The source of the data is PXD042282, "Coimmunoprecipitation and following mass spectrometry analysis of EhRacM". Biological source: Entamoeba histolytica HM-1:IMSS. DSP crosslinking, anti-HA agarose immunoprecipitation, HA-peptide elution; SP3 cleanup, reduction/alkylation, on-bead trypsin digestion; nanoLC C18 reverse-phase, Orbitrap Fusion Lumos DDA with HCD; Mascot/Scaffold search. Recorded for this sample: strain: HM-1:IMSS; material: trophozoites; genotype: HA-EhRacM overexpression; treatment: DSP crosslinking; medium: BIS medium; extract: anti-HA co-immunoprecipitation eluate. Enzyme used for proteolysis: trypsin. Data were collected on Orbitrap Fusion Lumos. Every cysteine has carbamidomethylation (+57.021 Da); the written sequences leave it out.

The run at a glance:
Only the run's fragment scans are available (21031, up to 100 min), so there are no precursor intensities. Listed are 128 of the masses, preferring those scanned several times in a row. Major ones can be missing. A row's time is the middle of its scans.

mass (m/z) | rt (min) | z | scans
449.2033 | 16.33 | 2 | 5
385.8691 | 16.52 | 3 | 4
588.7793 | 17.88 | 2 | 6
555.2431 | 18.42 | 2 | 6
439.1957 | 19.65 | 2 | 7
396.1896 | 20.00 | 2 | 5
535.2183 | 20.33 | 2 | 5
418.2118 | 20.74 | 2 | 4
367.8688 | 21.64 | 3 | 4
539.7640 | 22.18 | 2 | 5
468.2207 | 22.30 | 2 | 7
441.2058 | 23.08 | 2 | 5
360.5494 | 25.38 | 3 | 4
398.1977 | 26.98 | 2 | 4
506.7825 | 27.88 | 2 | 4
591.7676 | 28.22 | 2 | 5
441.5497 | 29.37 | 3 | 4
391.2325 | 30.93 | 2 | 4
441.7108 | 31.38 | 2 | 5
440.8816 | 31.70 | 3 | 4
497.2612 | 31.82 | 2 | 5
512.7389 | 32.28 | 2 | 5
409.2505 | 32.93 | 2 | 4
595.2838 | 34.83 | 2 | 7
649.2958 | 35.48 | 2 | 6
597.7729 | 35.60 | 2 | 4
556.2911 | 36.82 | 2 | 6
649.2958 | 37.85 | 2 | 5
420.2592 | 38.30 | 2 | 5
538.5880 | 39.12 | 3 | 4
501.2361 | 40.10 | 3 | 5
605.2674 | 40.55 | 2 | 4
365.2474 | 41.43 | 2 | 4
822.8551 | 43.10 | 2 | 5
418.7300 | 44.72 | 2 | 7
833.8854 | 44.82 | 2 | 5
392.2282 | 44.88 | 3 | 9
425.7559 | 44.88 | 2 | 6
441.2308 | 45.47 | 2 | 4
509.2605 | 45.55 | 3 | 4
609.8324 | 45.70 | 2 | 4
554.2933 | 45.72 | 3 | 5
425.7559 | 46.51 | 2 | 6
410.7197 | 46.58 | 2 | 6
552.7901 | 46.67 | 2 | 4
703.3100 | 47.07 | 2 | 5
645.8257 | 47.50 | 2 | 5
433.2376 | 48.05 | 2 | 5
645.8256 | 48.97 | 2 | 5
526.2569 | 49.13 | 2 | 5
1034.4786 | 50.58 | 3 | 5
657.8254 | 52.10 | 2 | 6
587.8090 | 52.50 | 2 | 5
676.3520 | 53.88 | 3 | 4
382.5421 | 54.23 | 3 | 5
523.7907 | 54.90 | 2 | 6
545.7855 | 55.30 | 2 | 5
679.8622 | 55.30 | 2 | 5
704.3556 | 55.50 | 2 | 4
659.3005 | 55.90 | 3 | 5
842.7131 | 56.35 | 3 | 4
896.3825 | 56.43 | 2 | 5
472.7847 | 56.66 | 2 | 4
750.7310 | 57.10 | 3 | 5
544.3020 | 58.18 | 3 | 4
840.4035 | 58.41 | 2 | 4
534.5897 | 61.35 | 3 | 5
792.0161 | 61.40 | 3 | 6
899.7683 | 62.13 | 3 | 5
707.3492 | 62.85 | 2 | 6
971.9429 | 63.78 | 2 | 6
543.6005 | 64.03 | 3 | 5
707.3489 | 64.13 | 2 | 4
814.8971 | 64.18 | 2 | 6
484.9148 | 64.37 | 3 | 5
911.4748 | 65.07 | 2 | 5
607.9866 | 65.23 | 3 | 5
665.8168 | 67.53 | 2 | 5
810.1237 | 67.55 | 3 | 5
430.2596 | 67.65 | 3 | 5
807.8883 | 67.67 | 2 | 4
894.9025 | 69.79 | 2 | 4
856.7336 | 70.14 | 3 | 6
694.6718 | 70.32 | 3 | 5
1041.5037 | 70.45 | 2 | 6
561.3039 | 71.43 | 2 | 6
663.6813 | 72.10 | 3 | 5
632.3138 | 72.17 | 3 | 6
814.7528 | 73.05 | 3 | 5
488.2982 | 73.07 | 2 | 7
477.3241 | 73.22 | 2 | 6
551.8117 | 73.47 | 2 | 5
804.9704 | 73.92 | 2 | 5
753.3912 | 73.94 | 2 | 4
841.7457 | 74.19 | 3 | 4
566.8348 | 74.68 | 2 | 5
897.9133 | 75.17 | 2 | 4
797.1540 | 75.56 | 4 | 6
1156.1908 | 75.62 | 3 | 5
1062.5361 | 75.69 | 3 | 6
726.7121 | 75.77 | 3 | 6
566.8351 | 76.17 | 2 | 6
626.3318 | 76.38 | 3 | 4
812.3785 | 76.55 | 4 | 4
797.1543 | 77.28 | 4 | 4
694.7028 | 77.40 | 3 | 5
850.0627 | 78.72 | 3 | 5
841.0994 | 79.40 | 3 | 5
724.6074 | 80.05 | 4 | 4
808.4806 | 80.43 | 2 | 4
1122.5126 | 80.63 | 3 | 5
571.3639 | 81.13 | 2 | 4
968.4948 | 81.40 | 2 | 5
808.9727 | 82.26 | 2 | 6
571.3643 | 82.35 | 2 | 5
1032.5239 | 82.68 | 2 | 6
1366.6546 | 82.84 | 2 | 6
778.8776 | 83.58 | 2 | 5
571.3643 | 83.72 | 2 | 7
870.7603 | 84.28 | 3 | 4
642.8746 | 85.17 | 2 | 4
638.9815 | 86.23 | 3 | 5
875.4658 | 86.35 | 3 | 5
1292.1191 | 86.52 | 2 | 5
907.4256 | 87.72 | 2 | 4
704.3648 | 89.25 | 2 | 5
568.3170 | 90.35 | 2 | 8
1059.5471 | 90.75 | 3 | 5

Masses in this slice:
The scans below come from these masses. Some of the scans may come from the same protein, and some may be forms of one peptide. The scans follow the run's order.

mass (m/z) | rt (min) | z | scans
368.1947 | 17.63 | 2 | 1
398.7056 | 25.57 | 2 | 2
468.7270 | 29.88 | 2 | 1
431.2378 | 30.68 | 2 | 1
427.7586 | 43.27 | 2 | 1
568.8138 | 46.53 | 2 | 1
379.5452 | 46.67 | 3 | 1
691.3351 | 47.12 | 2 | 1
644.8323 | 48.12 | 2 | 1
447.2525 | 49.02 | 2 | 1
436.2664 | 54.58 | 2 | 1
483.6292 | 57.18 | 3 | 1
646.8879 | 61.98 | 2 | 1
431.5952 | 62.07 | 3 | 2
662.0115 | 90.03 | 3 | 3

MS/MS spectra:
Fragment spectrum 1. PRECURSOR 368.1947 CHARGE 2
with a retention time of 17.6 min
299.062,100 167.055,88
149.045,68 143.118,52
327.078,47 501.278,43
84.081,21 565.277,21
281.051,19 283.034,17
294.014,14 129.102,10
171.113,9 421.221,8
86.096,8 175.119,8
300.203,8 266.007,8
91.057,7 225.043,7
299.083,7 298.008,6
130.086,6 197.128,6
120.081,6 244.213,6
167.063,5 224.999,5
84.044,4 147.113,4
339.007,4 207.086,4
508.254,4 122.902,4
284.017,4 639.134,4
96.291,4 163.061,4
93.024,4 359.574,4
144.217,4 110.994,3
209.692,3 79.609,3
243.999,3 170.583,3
Proposed peptides: {"AVGSVM[Oxidation]R": "high, 99%"}
Source protein: 40S ribosomal protein S3 (EHI_146340, C4LT02)
Fragment assignments: a2 = 143.118 | b2 = 171.113 | y1 = 175.119 | y3 = 421.221 | y5-64 = 501.278 | y4 = 508.254 | y5 = 565.277

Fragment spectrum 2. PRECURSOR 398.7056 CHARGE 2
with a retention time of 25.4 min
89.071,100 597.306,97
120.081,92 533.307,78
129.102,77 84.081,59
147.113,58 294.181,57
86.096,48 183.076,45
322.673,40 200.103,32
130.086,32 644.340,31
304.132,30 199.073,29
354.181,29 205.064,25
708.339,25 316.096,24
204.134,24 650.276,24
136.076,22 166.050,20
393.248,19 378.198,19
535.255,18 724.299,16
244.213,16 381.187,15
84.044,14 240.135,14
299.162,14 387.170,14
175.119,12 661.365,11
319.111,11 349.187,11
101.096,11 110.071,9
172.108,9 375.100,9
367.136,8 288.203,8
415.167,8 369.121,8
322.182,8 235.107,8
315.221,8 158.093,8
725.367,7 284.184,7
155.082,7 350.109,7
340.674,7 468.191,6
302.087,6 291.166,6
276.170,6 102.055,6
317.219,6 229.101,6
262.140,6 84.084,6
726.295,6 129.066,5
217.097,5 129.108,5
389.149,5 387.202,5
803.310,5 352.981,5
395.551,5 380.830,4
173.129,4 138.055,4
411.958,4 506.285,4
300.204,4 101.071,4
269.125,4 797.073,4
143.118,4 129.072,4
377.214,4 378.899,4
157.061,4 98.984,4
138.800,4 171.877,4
Proposed peptides: {"AQGM[Oxidation]VFK": "high, 99%"}
Source protein: 40S ribosomal protein S3 (EHI_146340, C4LT02)
Fragment assignments: imm. Q-17 = 84.044 | imm. K-17 = 84.081 | imm. Q = 101.071 | imm. F = 120.081 | y1-18 = 129.102 | y1-17 = 130.086 | y1 = 147.113 | a2 = 172.108 | b2-17 = 183.076 | b2 = 200.103 | y2-18 = 276.170 | y2 = 294.181 | int(GM[Oxidation]V) = 304.132 | y3 = 393.248 | y5-64 = 533.307 | y5 = 597.306 | y6-64 = 661.365 | y6-17 = 708.339 | y6 = 725.367

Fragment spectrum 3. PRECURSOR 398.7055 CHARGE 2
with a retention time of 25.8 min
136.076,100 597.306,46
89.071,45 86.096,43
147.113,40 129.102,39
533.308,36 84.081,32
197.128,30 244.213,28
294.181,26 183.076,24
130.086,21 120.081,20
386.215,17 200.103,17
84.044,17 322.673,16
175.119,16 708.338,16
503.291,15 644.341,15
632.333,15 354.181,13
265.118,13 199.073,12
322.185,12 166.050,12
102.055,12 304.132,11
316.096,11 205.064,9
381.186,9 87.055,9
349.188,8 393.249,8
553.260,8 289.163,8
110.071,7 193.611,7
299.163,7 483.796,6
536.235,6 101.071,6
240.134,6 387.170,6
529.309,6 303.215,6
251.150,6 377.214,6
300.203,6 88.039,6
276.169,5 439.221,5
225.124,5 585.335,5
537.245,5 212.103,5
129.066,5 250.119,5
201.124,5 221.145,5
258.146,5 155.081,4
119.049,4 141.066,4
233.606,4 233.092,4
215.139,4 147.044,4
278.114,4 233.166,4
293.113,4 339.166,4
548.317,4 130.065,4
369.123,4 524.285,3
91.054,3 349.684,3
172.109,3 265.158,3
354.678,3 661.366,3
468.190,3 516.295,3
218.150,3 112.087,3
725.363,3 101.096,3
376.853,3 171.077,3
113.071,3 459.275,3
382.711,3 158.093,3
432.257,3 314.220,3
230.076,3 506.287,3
The same precursor as scan 2 and at about the same time. Shared peaks include scan 2's b2, y1, y2, y3, y5 and y6.
Proposed peptides: {"AQGM[Oxidation]VFK": "high, 99%"}
Source protein: 40S ribosomal protein S3 (EHI_146340, C4LT02)
Fragment assignments: imm. Q-17 = 84.044 | imm. K-17 = 84.081 | imm. Q = 101.071 | imm. F = 120.081 | y1-18 = 129.102 | y1-17 = 130.086 | y1 = 147.113 | a2 = 172.109 | b2-17 = 183.076 | b2 = 200.103 | y2-18 = 276.169 | y2 = 294.181 | int(GM[Oxidation]V) = 304.132 | y3 = 393.249 | y5-64 = 533.308 | y5 = 597.306 | y6-64 = 661.366 | y6-17 = 708.338 | y6 = 725.363

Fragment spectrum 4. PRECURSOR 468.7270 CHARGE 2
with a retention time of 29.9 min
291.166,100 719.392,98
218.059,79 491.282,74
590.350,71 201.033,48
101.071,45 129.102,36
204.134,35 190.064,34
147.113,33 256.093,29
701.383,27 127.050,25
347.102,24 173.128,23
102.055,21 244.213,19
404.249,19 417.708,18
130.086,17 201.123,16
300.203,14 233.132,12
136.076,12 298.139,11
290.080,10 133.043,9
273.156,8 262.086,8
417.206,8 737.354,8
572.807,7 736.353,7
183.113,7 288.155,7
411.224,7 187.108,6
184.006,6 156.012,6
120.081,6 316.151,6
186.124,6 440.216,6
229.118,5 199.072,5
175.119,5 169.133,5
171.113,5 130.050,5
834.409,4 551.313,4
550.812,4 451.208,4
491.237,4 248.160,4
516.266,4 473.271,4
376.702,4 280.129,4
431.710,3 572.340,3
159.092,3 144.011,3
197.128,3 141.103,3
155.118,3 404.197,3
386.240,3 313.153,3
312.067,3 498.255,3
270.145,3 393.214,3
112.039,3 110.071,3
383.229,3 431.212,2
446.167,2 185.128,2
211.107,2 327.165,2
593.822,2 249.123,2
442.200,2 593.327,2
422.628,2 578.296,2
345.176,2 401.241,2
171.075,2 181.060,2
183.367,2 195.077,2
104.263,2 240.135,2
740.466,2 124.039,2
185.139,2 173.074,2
Proposed peptides: {"GCEVSISGK": "high, 99%"}
Source protein: 40S ribosomal protein S3 (EHI_146340, C4LT02)
Fragment assignments: imm. E = 102.055 | y1-18 = 129.102 | y1-17 = 130.086 | imm. C(cam) = 133.043 | y1 = 147.113 | int(SI-28) = 173.128 | int(SI-18) = 183.113 | y2-18 = 186.124 | y2-17 = 187.108 | a2 = 190.064 | int(SI) = 201.123 | y2 = 204.134 | int(EV-18) = 211.107 | b2 = 218.059 | int(EV) = 229.118 | int(CE-28) = 262.086 | int(SIS-18) = 270.145 | y3-18 = 273.156 | int(SIS) = 288.155 | int(CE) = 290.080 | y3 = 291.166 | int(EVS-18) = 298.139 | int(EVS) = 316.151 | int(SISG) = 345.176 | b3 = 347.102 | y4-18 = 386.240 | y4 = 404.249 | y8-18^2+ = 431.212 | y8^2+ = 440.216 | b4 = 446.167 | y5-18 = 473.271 | y5 = 491.282 | y6-18 = 572.340 | y6 = 590.350 | y7-18 = 701.383 | y7 = 719.392

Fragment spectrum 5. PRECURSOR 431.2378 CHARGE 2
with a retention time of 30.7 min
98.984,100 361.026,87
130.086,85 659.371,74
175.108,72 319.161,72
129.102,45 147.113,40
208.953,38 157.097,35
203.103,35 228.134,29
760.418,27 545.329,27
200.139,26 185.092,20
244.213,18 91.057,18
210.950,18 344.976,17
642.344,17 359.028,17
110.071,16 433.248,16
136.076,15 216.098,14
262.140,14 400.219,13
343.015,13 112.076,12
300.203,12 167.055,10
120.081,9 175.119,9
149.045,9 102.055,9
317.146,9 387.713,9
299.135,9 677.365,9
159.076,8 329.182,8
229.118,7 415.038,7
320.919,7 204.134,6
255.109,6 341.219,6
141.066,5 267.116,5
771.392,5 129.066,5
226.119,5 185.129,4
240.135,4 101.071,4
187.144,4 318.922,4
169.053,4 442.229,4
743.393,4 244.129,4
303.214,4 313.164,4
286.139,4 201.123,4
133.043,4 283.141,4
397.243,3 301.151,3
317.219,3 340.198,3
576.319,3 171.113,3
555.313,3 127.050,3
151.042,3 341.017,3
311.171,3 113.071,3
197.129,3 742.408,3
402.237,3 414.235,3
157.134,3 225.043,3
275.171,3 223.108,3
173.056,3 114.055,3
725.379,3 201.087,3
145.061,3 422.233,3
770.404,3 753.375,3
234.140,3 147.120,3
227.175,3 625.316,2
Proposed peptides: {"TTNIIGDK": "high, 99%"}
Source protein: 40S ribosomal protein S3 (EHI_146340, C4LT02)
Fragment assignments: y1-18 = 129.102 | y1-17 = 130.086 | y1 = 147.113 | a2 = 175.108 | b2-18 = 185.092 | b2 = 203.103 | y2-18 = 244.129 | y2 = 262.140 | int(IGD) = 286.139 | b3-18 = 299.135 | y3-18 = 301.151 | int(TNI-18) = 311.171 | b3 = 317.146 | y3 = 319.161 | int(TNI) = 329.182 | int(NII) = 341.219 | y4-18 = 414.235 | precursor-18^2+ = 422.233 | y5 = 545.329 | y6-17 = 642.344 | y6 = 659.371 | y7-18 = 742.408 | y7-17 = 743.393 | y7 = 760.418

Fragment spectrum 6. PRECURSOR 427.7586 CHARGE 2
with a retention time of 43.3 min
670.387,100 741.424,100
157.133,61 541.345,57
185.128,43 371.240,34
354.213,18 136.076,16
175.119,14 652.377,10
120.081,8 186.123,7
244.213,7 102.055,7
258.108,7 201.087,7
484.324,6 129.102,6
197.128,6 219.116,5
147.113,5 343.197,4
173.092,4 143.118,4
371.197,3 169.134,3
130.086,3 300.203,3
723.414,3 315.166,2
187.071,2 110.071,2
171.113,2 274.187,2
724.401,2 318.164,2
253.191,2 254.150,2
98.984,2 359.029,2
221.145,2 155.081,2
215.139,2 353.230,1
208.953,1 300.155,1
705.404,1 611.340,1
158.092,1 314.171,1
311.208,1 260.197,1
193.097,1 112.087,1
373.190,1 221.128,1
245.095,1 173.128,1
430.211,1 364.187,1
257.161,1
Proposed peptides: {"IAEGLPVR": "high, 99%"}
Source protein: 40S ribosomal protein S3 (EHI_146340, C4LT02)
Fragment assignments: imm. E = 102.055 | imm. R-17 = 112.087 | int(GL-28) = 143.118 | a2 = 157.133 | y1-17 = 158.092 | int(PV-28) = 169.134 | int(GL) = 171.113 | int(AE-28) = 173.092 | y1 = 175.119 | b2 = 185.128 | int(EG) = 187.071 | int(PV) = 197.128 | int(AE) = 201.087 | y2-17 = 257.161 | int(AEG) = 258.108 | y2 = 274.187 | int(EGL) = 300.155 | b3 = 314.171 | a4 = 343.197 | y3-18 = 353.230 | y3-17 = 354.213 | b4 = 371.197 | y3 = 371.240 | y4 = 484.324 | y5 = 541.345 | y6-18 = 652.377 | y6 = 670.387 | y7-18 = 723.414 | y7-17 = 724.401 | y7 = 741.424

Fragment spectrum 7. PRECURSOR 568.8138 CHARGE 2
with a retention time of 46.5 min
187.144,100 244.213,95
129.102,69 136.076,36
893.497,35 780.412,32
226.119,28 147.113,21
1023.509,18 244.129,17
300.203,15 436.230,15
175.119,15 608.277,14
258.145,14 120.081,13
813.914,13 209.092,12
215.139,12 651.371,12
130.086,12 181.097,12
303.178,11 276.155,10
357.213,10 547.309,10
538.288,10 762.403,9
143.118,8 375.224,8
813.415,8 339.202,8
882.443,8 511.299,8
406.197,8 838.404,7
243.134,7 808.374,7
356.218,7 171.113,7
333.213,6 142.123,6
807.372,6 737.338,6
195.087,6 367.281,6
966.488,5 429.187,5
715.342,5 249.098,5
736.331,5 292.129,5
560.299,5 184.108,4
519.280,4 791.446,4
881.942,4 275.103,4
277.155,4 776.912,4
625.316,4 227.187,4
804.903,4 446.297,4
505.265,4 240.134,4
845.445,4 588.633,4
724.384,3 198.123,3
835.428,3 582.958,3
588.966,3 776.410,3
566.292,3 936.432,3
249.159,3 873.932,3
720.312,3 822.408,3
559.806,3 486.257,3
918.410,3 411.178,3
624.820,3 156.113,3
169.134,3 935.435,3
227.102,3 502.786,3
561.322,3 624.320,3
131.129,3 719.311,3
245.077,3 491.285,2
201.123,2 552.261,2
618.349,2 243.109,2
Proposed peptides: {"DKIELYVEK": "high, 99%"}
Source protein: 40S ribosomal protein S3 (EHI_146340, C4LT02)
Fragment assignments: y1-18 = 129.102 | y1-17 = 130.086 | imm. Y = 136.076 | y1 = 147.113 | b2-18 = 226.119 | b2-17 = 227.102 | b2 = 244.129 | y2-18 = 258.145 | y2 = 276.155 | b3-18 = 339.202 | int(IEL) = 356.218 | b3 = 357.213 | y3 = 375.224 | int(ELY) = 406.197 | b4 = 486.257 | y8-17^2+ = 502.786 | int(ELYV) = 505.265 | y8^2+ = 511.299 | int(IELY) = 519.280 | y4 = 538.288 | precursor-18^2+ = 559.806 | precursor-17^2+ = 560.299 | y5 = 651.371 | b6 = 762.403 | y6 = 780.412 | y7 = 893.497
Further peaks fit a co-eluting peptide: IGGQGYDISVK (2+), giving b2 = 171.113 | y3 = 333.213 | y4 = 446.297 | y5 = 561.322 | y6 = 724.384 | y9 = 966.488 | y10 = 1023.509

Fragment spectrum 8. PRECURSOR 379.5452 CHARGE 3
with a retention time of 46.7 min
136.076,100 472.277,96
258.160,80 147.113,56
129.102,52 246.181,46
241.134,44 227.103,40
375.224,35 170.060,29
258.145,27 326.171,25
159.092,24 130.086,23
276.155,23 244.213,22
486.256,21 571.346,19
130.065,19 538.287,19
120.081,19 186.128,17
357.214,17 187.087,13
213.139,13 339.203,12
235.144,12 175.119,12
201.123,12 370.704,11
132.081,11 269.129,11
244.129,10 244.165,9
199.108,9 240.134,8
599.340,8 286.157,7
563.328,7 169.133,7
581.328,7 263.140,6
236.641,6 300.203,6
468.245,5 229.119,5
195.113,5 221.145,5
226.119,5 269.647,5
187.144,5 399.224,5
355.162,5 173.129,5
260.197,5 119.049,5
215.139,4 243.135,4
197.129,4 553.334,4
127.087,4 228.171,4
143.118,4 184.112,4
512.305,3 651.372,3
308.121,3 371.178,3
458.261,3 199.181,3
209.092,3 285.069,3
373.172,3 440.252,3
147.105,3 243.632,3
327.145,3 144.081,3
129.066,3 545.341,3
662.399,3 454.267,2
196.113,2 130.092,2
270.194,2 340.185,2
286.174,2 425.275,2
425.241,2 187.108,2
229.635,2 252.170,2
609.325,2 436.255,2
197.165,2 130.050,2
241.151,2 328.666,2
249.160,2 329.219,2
The same neutral mass as scan 7, at another charge and at about the same time. Shared peaks include scan 7's b2, b3, b4, y1, y2, y3, y4 and y5.
Proposed peptides: {"DKIELYVEK": "high, 99%"}
Source protein: 40S ribosomal protein S3 (EHI_146340, C4LT02)
Fragment assignments: y1-18 = 129.102 | y1-17 = 130.086 | imm. Y = 136.076 | y1 = 147.113 | b2-18 = 226.119 | b2-17 = 227.103 | b4^2+ = 243.632 | b2 = 244.129 | y2-18 = 258.145 | y4^2+ = 269.647 | y2 = 276.155 | a3 = 329.219 | b3-18 = 339.203 | b3-17 = 340.185 | b3 = 357.214 | y3 = 375.224 | a4 = 458.261 | b4-18 = 468.245 | b4 = 486.256 | y4 = 538.287 | a5 = 571.346 | b5-18 = 581.328 | b5 = 599.340 | y5 = 651.372

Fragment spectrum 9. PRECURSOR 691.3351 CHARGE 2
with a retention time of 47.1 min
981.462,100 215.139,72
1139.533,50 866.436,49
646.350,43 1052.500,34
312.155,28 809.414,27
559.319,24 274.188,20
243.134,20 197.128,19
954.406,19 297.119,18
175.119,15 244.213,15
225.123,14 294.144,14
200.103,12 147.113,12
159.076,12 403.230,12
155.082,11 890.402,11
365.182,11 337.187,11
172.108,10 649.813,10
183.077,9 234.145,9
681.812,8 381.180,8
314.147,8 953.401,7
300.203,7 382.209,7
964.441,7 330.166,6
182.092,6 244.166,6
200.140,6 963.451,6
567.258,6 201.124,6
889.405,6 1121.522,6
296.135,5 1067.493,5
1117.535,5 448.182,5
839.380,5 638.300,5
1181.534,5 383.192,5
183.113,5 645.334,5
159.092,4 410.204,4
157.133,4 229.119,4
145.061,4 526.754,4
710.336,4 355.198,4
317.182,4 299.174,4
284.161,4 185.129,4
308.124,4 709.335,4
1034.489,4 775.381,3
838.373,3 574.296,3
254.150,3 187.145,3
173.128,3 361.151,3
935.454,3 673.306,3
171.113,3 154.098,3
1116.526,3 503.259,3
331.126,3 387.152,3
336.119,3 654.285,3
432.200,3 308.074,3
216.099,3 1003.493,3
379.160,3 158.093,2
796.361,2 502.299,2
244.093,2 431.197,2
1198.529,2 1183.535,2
Proposed peptides: {"ELSADGYSGVEVR": "high, 99%"}
Source protein: 40S ribosomal protein S3 (EHI_146340, C4LT02)
Fragment assignments: int(SG) = 145.061 | y1-17 = 158.093 | int(SA) = 159.076 | int(LS-28) = 173.128 | y1 = 175.119 | int(LS-18) = 183.113 | int(LS) = 201.124 | a2 = 215.139 | b2-18 = 225.123 | int(VE) = 229.119 | b2 = 243.134 | int(ADG) = 244.093 | y2 = 274.188 | int(GYS) = 308.124 | b3-18 = 312.155 | b3 = 330.166 | int(SADG) = 331.126 | int(DGY) = 336.119 | b4-18 = 383.192 | y3 = 403.230 | y4 = 502.299 | y10^2+ = 526.754 | y5 = 559.319 | y6 = 646.350 | y7 = 809.414 | y8 = 866.436 | y9-18 = 963.451 | y9-17 = 964.441 | y9 = 981.462 | y10-18 = 1034.489 | y10 = 1052.500 | y11-18 = 1121.522 | y11 = 1139.533
Further peaks fit a co-eluting peptide: QANIDEAAWM[Oxidation]SK (2+), giving y1 = 147.113 | b2 = 200.103 | y2 = 234.145 | b3 = 314.147 | y3 = 381.180 | y4 = 567.258 | y5 = 638.300 | y6 = 709.335 | y7 = 838.373 | y8 = 953.401

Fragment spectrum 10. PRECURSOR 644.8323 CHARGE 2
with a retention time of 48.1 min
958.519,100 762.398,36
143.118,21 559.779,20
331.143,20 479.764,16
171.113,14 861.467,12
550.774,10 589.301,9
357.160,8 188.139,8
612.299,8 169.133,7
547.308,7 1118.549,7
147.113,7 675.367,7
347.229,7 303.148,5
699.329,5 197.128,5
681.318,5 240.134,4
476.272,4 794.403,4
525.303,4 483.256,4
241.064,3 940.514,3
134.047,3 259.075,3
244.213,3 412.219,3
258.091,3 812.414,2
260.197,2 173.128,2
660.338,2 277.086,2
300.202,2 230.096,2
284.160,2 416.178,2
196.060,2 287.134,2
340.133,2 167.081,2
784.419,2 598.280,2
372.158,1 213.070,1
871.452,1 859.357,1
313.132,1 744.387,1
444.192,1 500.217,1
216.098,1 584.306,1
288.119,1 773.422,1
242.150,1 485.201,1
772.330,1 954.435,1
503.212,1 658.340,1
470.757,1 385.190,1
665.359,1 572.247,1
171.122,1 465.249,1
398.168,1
Proposed peptides: {"GLCPVSQAESIK": "high, 99%"}
Source protein: 40S ribosomal protein S3 (EHI_146340, C4LT02)
Fragment assignments: a2 = 143.118 | y1 = 147.113 | int(PV-28) = 169.133 | b2 = 171.113 | int(PV) = 197.128 | int(SQ) = 216.098 | int(CP-28) = 230.096 | int(CP) = 258.091 | y2 = 260.197 | int(PVS) = 284.160 | int(SQA) = 287.134 | int(AES) = 288.119 | a3 = 303.148 | b3-18 = 313.132 | b3 = 331.143 | y3 = 347.229 | int(CPV) = 357.160 | int(PVSQ) = 412.219 | int(SQAE) = 416.178 | int(CPVS) = 444.192 | y9-18^2+ = 470.757 | y4 = 476.272 | y9^2+ = 479.764 | int(PVSQA) = 483.256 | y5 = 547.308 | y10-18^2+ = 550.774 | y10^2+ = 559.779 | int(PVSQAE) = 612.299 | y6-17 = 658.340 | y6 = 675.367 | y7-18 = 744.387 | y7 = 762.398 | y8 = 861.467 | y9-18 = 940.514 | y9 = 958.519 | y10 = 1118.549

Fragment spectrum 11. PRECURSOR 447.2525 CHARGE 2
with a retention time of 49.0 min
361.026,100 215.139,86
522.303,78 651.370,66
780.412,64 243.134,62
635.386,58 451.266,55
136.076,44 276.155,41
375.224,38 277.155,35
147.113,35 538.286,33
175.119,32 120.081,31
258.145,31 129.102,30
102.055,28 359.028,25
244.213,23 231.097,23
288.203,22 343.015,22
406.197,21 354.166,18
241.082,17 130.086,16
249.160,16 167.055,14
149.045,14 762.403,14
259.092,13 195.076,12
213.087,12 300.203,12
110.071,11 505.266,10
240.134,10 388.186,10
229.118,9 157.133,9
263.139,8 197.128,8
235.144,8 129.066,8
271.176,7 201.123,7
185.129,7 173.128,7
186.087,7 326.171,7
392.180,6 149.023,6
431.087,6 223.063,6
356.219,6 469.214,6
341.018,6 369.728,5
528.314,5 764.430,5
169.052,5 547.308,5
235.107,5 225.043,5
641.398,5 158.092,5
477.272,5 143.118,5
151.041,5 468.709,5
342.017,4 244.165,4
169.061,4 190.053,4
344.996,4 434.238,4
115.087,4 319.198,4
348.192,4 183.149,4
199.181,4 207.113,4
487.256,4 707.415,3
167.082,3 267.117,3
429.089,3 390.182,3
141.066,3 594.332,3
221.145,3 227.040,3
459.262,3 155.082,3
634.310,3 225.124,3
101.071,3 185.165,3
Against scan 7, the neutral mass is about 243.12 Da lighter. The peaks in common include scan 7's y1, y2, y3, y4, y5 and y6. Shifted by that mass: that scan's b4 to 243.134 (b2 here).
Proposed peptides: {"IELYVEK": "high, 99%"}
Source protein: 40S ribosomal protein S3 (EHI_146340, C4LT02)
Fragment assignments: imm. E = 102.055 | y1-18 = 129.102 | y1-17 = 130.086 | imm. Y = 136.076 | y1 = 147.113 | a2 = 215.139 | b2-18 = 225.124 | b2 = 243.134 | y2-18 = 258.145 | y2 = 276.155 | b3 = 356.219 | y3 = 375.224 | int(ELY-18) = 388.186 | int(YVE) = 392.180 | int(ELY) = 406.197 | int(ELYV) = 505.266 | y4 = 538.286 | y5 = 651.370 | y6-18 = 762.403 | y6 = 780.412

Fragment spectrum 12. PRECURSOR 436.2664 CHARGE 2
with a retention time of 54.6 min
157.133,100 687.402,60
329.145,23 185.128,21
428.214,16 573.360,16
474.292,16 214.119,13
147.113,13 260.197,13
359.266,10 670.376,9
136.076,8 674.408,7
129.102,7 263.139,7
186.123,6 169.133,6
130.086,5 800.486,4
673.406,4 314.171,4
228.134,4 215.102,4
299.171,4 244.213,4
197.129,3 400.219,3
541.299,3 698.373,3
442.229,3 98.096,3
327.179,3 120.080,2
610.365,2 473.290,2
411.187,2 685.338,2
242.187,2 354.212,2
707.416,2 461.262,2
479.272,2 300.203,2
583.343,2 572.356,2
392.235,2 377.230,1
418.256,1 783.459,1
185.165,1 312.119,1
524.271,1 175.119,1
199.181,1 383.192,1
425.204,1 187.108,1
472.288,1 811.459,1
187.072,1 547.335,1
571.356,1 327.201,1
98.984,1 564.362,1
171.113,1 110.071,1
Proposed peptides: {"ALNVDVLK": "high, 99%"}
Source protein: 40S ribosomal protein S3 (EHI_146340, C4LT02)
Fragment assignments: y1-18 = 129.102 | y1-17 = 130.086 | y1 = 147.113 | a2 = 157.133 | b2 = 185.128 | int(NV-28) = 186.123 | int(VD-28) = 187.108 | int(NV) = 214.119 | int(VD) = 215.102 | int(LN) = 228.134 | y2-18 = 242.187 | y2 = 260.197 | b3 = 299.171 | int(VDV) = 314.171 | int(LNV) = 327.201 | int(NVD) = 329.145 | y3 = 359.266 | y7-17^2+ = 392.235 | int(NVDV) = 428.214 | int(LNVD) = 442.229 | y4 = 474.292 | y5 = 573.360 | y6-17 = 670.376 | y6 = 687.402 | y7-17 = 783.459 | y7 = 800.486

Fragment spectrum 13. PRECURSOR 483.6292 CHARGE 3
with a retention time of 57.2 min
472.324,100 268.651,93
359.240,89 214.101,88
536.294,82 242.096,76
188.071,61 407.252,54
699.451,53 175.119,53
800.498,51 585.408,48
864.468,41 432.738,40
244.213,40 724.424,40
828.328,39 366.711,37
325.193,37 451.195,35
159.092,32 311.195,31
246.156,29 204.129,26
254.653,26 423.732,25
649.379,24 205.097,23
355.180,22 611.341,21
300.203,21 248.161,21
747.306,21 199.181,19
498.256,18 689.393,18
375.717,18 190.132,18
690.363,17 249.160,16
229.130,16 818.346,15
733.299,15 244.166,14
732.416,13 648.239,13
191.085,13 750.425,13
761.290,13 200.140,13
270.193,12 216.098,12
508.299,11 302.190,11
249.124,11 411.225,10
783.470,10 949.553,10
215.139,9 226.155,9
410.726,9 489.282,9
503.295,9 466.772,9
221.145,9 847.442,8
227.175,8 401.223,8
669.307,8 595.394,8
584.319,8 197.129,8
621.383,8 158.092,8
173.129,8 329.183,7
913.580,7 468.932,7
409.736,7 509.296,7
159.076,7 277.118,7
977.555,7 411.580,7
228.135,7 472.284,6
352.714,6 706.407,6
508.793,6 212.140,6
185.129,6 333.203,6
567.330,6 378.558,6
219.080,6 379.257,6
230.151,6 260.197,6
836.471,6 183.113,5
Proposed peptides: {"RIHELTNLLIAR": "high, 99%"}
Source protein: 40S ribosomal protein S3 (EHI_146340, C4LT02)
Fragment assignments: y1-17 = 158.092 | y1 = 175.119 | int(IA) = 185.129 | int(LT-18) = 197.129 | int(LL-28) = 199.181 | int(NL-28) = 200.140 | b3^2+ = 204.129 | int(LT) = 215.139 | int(TN) = 216.098 | int(LL) = 227.175 | int(NL) = 228.135 | y2-17 = 229.130 | y2 = 246.156 | b4^2+ = 268.651 | b2 = 270.193 | b5^2+ = 325.193 | int(LTN) = 329.183 | y3 = 359.240 | b6-18^2+ = 366.711 | b6^2+ = 375.717 | a3 = 379.257 | b3 = 407.252 | b7-18^2+ = 423.732 | b7^2+ = 432.738 | y4 = 472.324 | b8^2+ = 489.282 | a4 = 508.299 | b4 = 536.294 | y5 = 585.408 | a5 = 621.383 | b5 = 649.379 | y6 = 699.451 | b6-18 = 732.416 | b6 = 750.425 | y7-17 = 783.470 | y7 = 800.498 | a7 = 836.471 | b7-17 = 847.442 | b7 = 864.468 | y8 = 913.580 | a8 = 949.553 | b8 = 977.555

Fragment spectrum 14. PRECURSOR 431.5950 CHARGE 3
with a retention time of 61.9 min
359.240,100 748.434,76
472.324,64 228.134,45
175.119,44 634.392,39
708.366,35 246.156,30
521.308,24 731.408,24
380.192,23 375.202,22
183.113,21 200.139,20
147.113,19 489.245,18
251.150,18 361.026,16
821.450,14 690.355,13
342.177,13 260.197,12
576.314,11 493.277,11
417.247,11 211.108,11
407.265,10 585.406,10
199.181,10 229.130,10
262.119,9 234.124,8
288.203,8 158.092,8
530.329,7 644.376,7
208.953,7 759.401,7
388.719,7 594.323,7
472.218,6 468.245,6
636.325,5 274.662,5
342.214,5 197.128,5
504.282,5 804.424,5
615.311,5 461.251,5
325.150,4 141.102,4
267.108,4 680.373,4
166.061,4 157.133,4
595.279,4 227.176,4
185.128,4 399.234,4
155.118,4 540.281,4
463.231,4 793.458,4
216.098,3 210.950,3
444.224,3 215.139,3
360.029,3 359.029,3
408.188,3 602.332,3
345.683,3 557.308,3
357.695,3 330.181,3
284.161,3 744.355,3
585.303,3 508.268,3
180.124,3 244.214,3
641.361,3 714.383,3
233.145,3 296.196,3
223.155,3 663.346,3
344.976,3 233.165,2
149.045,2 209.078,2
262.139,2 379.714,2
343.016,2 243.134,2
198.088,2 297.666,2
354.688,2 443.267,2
Against scan 13, this peptide measures about 156.10 Da lighter. The peaks in common include scan 13's y1, y2, y3, y4 and y5. Moved by the same mass, divided by the ion's charge: that scan's b3 to 251.150 (b2 here), b4 to 380.192 (b3 here), b5 to 493.277 (b4 here), b6 to 594.323 (b5 here), b6^2+ to 297.666 (b5^2+ here).
Proposed peptides: {"IHELTNLLIAR": "high, 99%"}
Source protein: 40S ribosomal protein S3 (EHI_146340, C4LT02)
Fragment assignments: y1-17 = 158.092 | y1 = 175.119 | y3^2+ = 180.124 | a2 = 223.155 | y2-17 = 229.130 | y2 = 246.156 | b2 = 251.150 | b5^2+ = 297.666 | y3-17 = 342.214 | b6-18^2+ = 345.683 | b6^2+ = 354.688 | y3 = 359.240 | b3 = 380.192 | y4 = 472.324 | b4 = 493.277 | b5-18 = 576.314 | y5 = 585.406 | b5 = 594.323 | a6 = 680.373 | b6-18 = 690.355 | b6 = 708.366 | a7 = 793.458 | b7-17 = 804.424 | b7 = 821.450

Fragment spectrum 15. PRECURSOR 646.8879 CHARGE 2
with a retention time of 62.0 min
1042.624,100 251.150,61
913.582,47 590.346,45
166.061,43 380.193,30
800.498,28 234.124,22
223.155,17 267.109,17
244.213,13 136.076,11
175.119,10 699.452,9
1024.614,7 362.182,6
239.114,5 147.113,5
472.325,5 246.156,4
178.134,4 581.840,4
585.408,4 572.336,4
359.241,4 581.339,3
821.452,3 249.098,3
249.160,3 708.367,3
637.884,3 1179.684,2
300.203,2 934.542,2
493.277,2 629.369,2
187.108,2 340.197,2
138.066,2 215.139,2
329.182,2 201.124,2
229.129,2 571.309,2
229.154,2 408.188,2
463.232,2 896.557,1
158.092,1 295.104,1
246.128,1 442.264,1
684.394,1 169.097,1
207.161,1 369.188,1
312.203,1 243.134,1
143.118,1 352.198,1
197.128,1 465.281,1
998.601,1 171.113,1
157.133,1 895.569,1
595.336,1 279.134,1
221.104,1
Same neutral mass as scan 14, in a different charge state and at about the same time. Recurring here: scan 14's b4, b6, b7, y1, y2, y3, y4 and y5.
Proposed peptides: {"IHELTNLLIAR": "high, 99%"}
Source protein: 40S ribosomal protein S3 (EHI_146340, C4LT02)
Fragment assignments: y1-17 = 158.092 | y1 = 175.119 | int(LT-18) = 197.128 | int(LT) = 215.139 | a2 = 223.155 | y2-17 = 229.129 | int(HE-28) = 239.114 | int(EL) = 243.134 | y2 = 246.156 | int(HE-18) = 249.098 | b2 = 251.150 | int(HE) = 267.109 | int(LTN) = 329.182 | a3 = 352.198 | y3 = 359.241 | b3-18 = 362.182 | b3 = 380.193 | int(LTNL) = 442.264 | a4 = 465.281 | y4 = 472.325 | b4 = 493.277 | y10-18^2+ = 581.339 | y10-18^2+ M+1 = 581.840 | y5 = 585.408 | y10^2+ = 590.346 | precursor-18^2+ = 637.884 | y6 = 699.452 | b6 = 708.367 | y7 = 800.498 | b7 = 821.452 | y8-18 = 895.569 | y8-17 = 896.557 | y8 = 913.582 | b8 = 934.542 | y9-18 = 1024.614 | y9 = 1042.624 | y10 = 1179.684

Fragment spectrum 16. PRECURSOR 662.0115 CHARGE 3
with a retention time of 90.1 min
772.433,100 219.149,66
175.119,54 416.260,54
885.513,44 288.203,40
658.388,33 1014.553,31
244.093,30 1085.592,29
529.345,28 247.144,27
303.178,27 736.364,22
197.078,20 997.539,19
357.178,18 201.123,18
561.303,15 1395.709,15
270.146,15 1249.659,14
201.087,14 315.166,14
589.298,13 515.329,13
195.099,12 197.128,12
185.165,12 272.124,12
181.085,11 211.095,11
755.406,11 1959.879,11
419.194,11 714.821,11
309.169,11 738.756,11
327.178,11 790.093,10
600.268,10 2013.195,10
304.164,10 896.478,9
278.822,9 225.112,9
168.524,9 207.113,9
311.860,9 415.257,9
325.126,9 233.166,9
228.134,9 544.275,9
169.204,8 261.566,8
Proposed peptides: {"FVADGVFYAELNELLQR": "high, 99%"}
Source protein: 40S ribosomal protein S3 (EHI_146340, C4LT02)
Fragment assignments: y1 = 175.119 | int(AE) = 201.087 | a2 = 219.149 | int(LN) = 228.134 | int(NE) = 244.093 | b2 = 247.144 | int(DGV) = 272.124 | y2 = 303.178 | int(GVF) = 304.164 | int(ELN) = 357.178 | y3 = 416.260 | int(DGVF) = 419.194 | y4 = 529.345 | a6 = 561.303 | b6 = 589.298 | y5 = 658.388 | b7 = 736.364 | y6-17 = 755.406 | y6 = 772.433 | y7 = 885.513 | y8-17 = 997.539 | y8 = 1014.553 | y9 = 1085.592

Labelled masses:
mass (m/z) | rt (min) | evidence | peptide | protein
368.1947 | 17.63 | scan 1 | AVGSVM[Oxidation]R | 40S ribosomal protein S3 (C4LT02)
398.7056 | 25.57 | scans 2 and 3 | AQGM[Oxidation]VFK | 40S ribosomal protein S3 (C4LT02)
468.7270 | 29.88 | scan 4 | GCEVSISGK | 40S ribosomal protein S3 (C4LT02)
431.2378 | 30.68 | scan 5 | TTNIIGDK | 40S ribosomal protein S3 (C4LT02)
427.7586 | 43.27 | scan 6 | IAEGLPVR | 40S ribosomal protein S3 (C4LT02)
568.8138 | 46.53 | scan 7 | DKIELYVEK | 40S ribosomal protein S3 (C4LT02)
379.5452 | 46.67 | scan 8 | DKIELYVEK | 40S ribosomal protein S3 (C4LT02)
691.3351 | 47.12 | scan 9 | ELSADGYSGVEVR | 40S ribosomal protein S3 (C4LT02)
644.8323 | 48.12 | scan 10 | GLCPVSQAESIK | 40S ribosomal protein S3 (C4LT02)
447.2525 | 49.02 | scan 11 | IELYVEK | 40S ribosomal protein S3 (C4LT02)
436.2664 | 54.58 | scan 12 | ALNVDVLK | 40S ribosomal protein S3 (C4LT02)
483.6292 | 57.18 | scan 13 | RIHELTNLLIAR | 40S ribosomal protein S3 (C4LT02)
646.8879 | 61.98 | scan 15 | IHELTNLLIAR | 40S ribosomal protein S3 (C4LT02)
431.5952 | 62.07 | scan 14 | IHELTNLLIAR | 40S ribosomal protein S3 (C4LT02)
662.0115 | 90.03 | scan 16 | FVADGVFYAELNELLQR | 40S ribosomal protein S3 (C4LT02)

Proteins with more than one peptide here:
- Scans 1, 2, 3, 4, 5, 6, 7, 8, 9, 10, 11, 12, 13, 14, 15 and 16: 13 peptides of 40S ribosomal protein S3 (EHI_146340, C4LT02). These scans cover residues 9-16, 25-54, 69-76, 79-90, 96-104, 109-120, 123-130, 132-138, 147-155 and 161-167 of its 244 residues.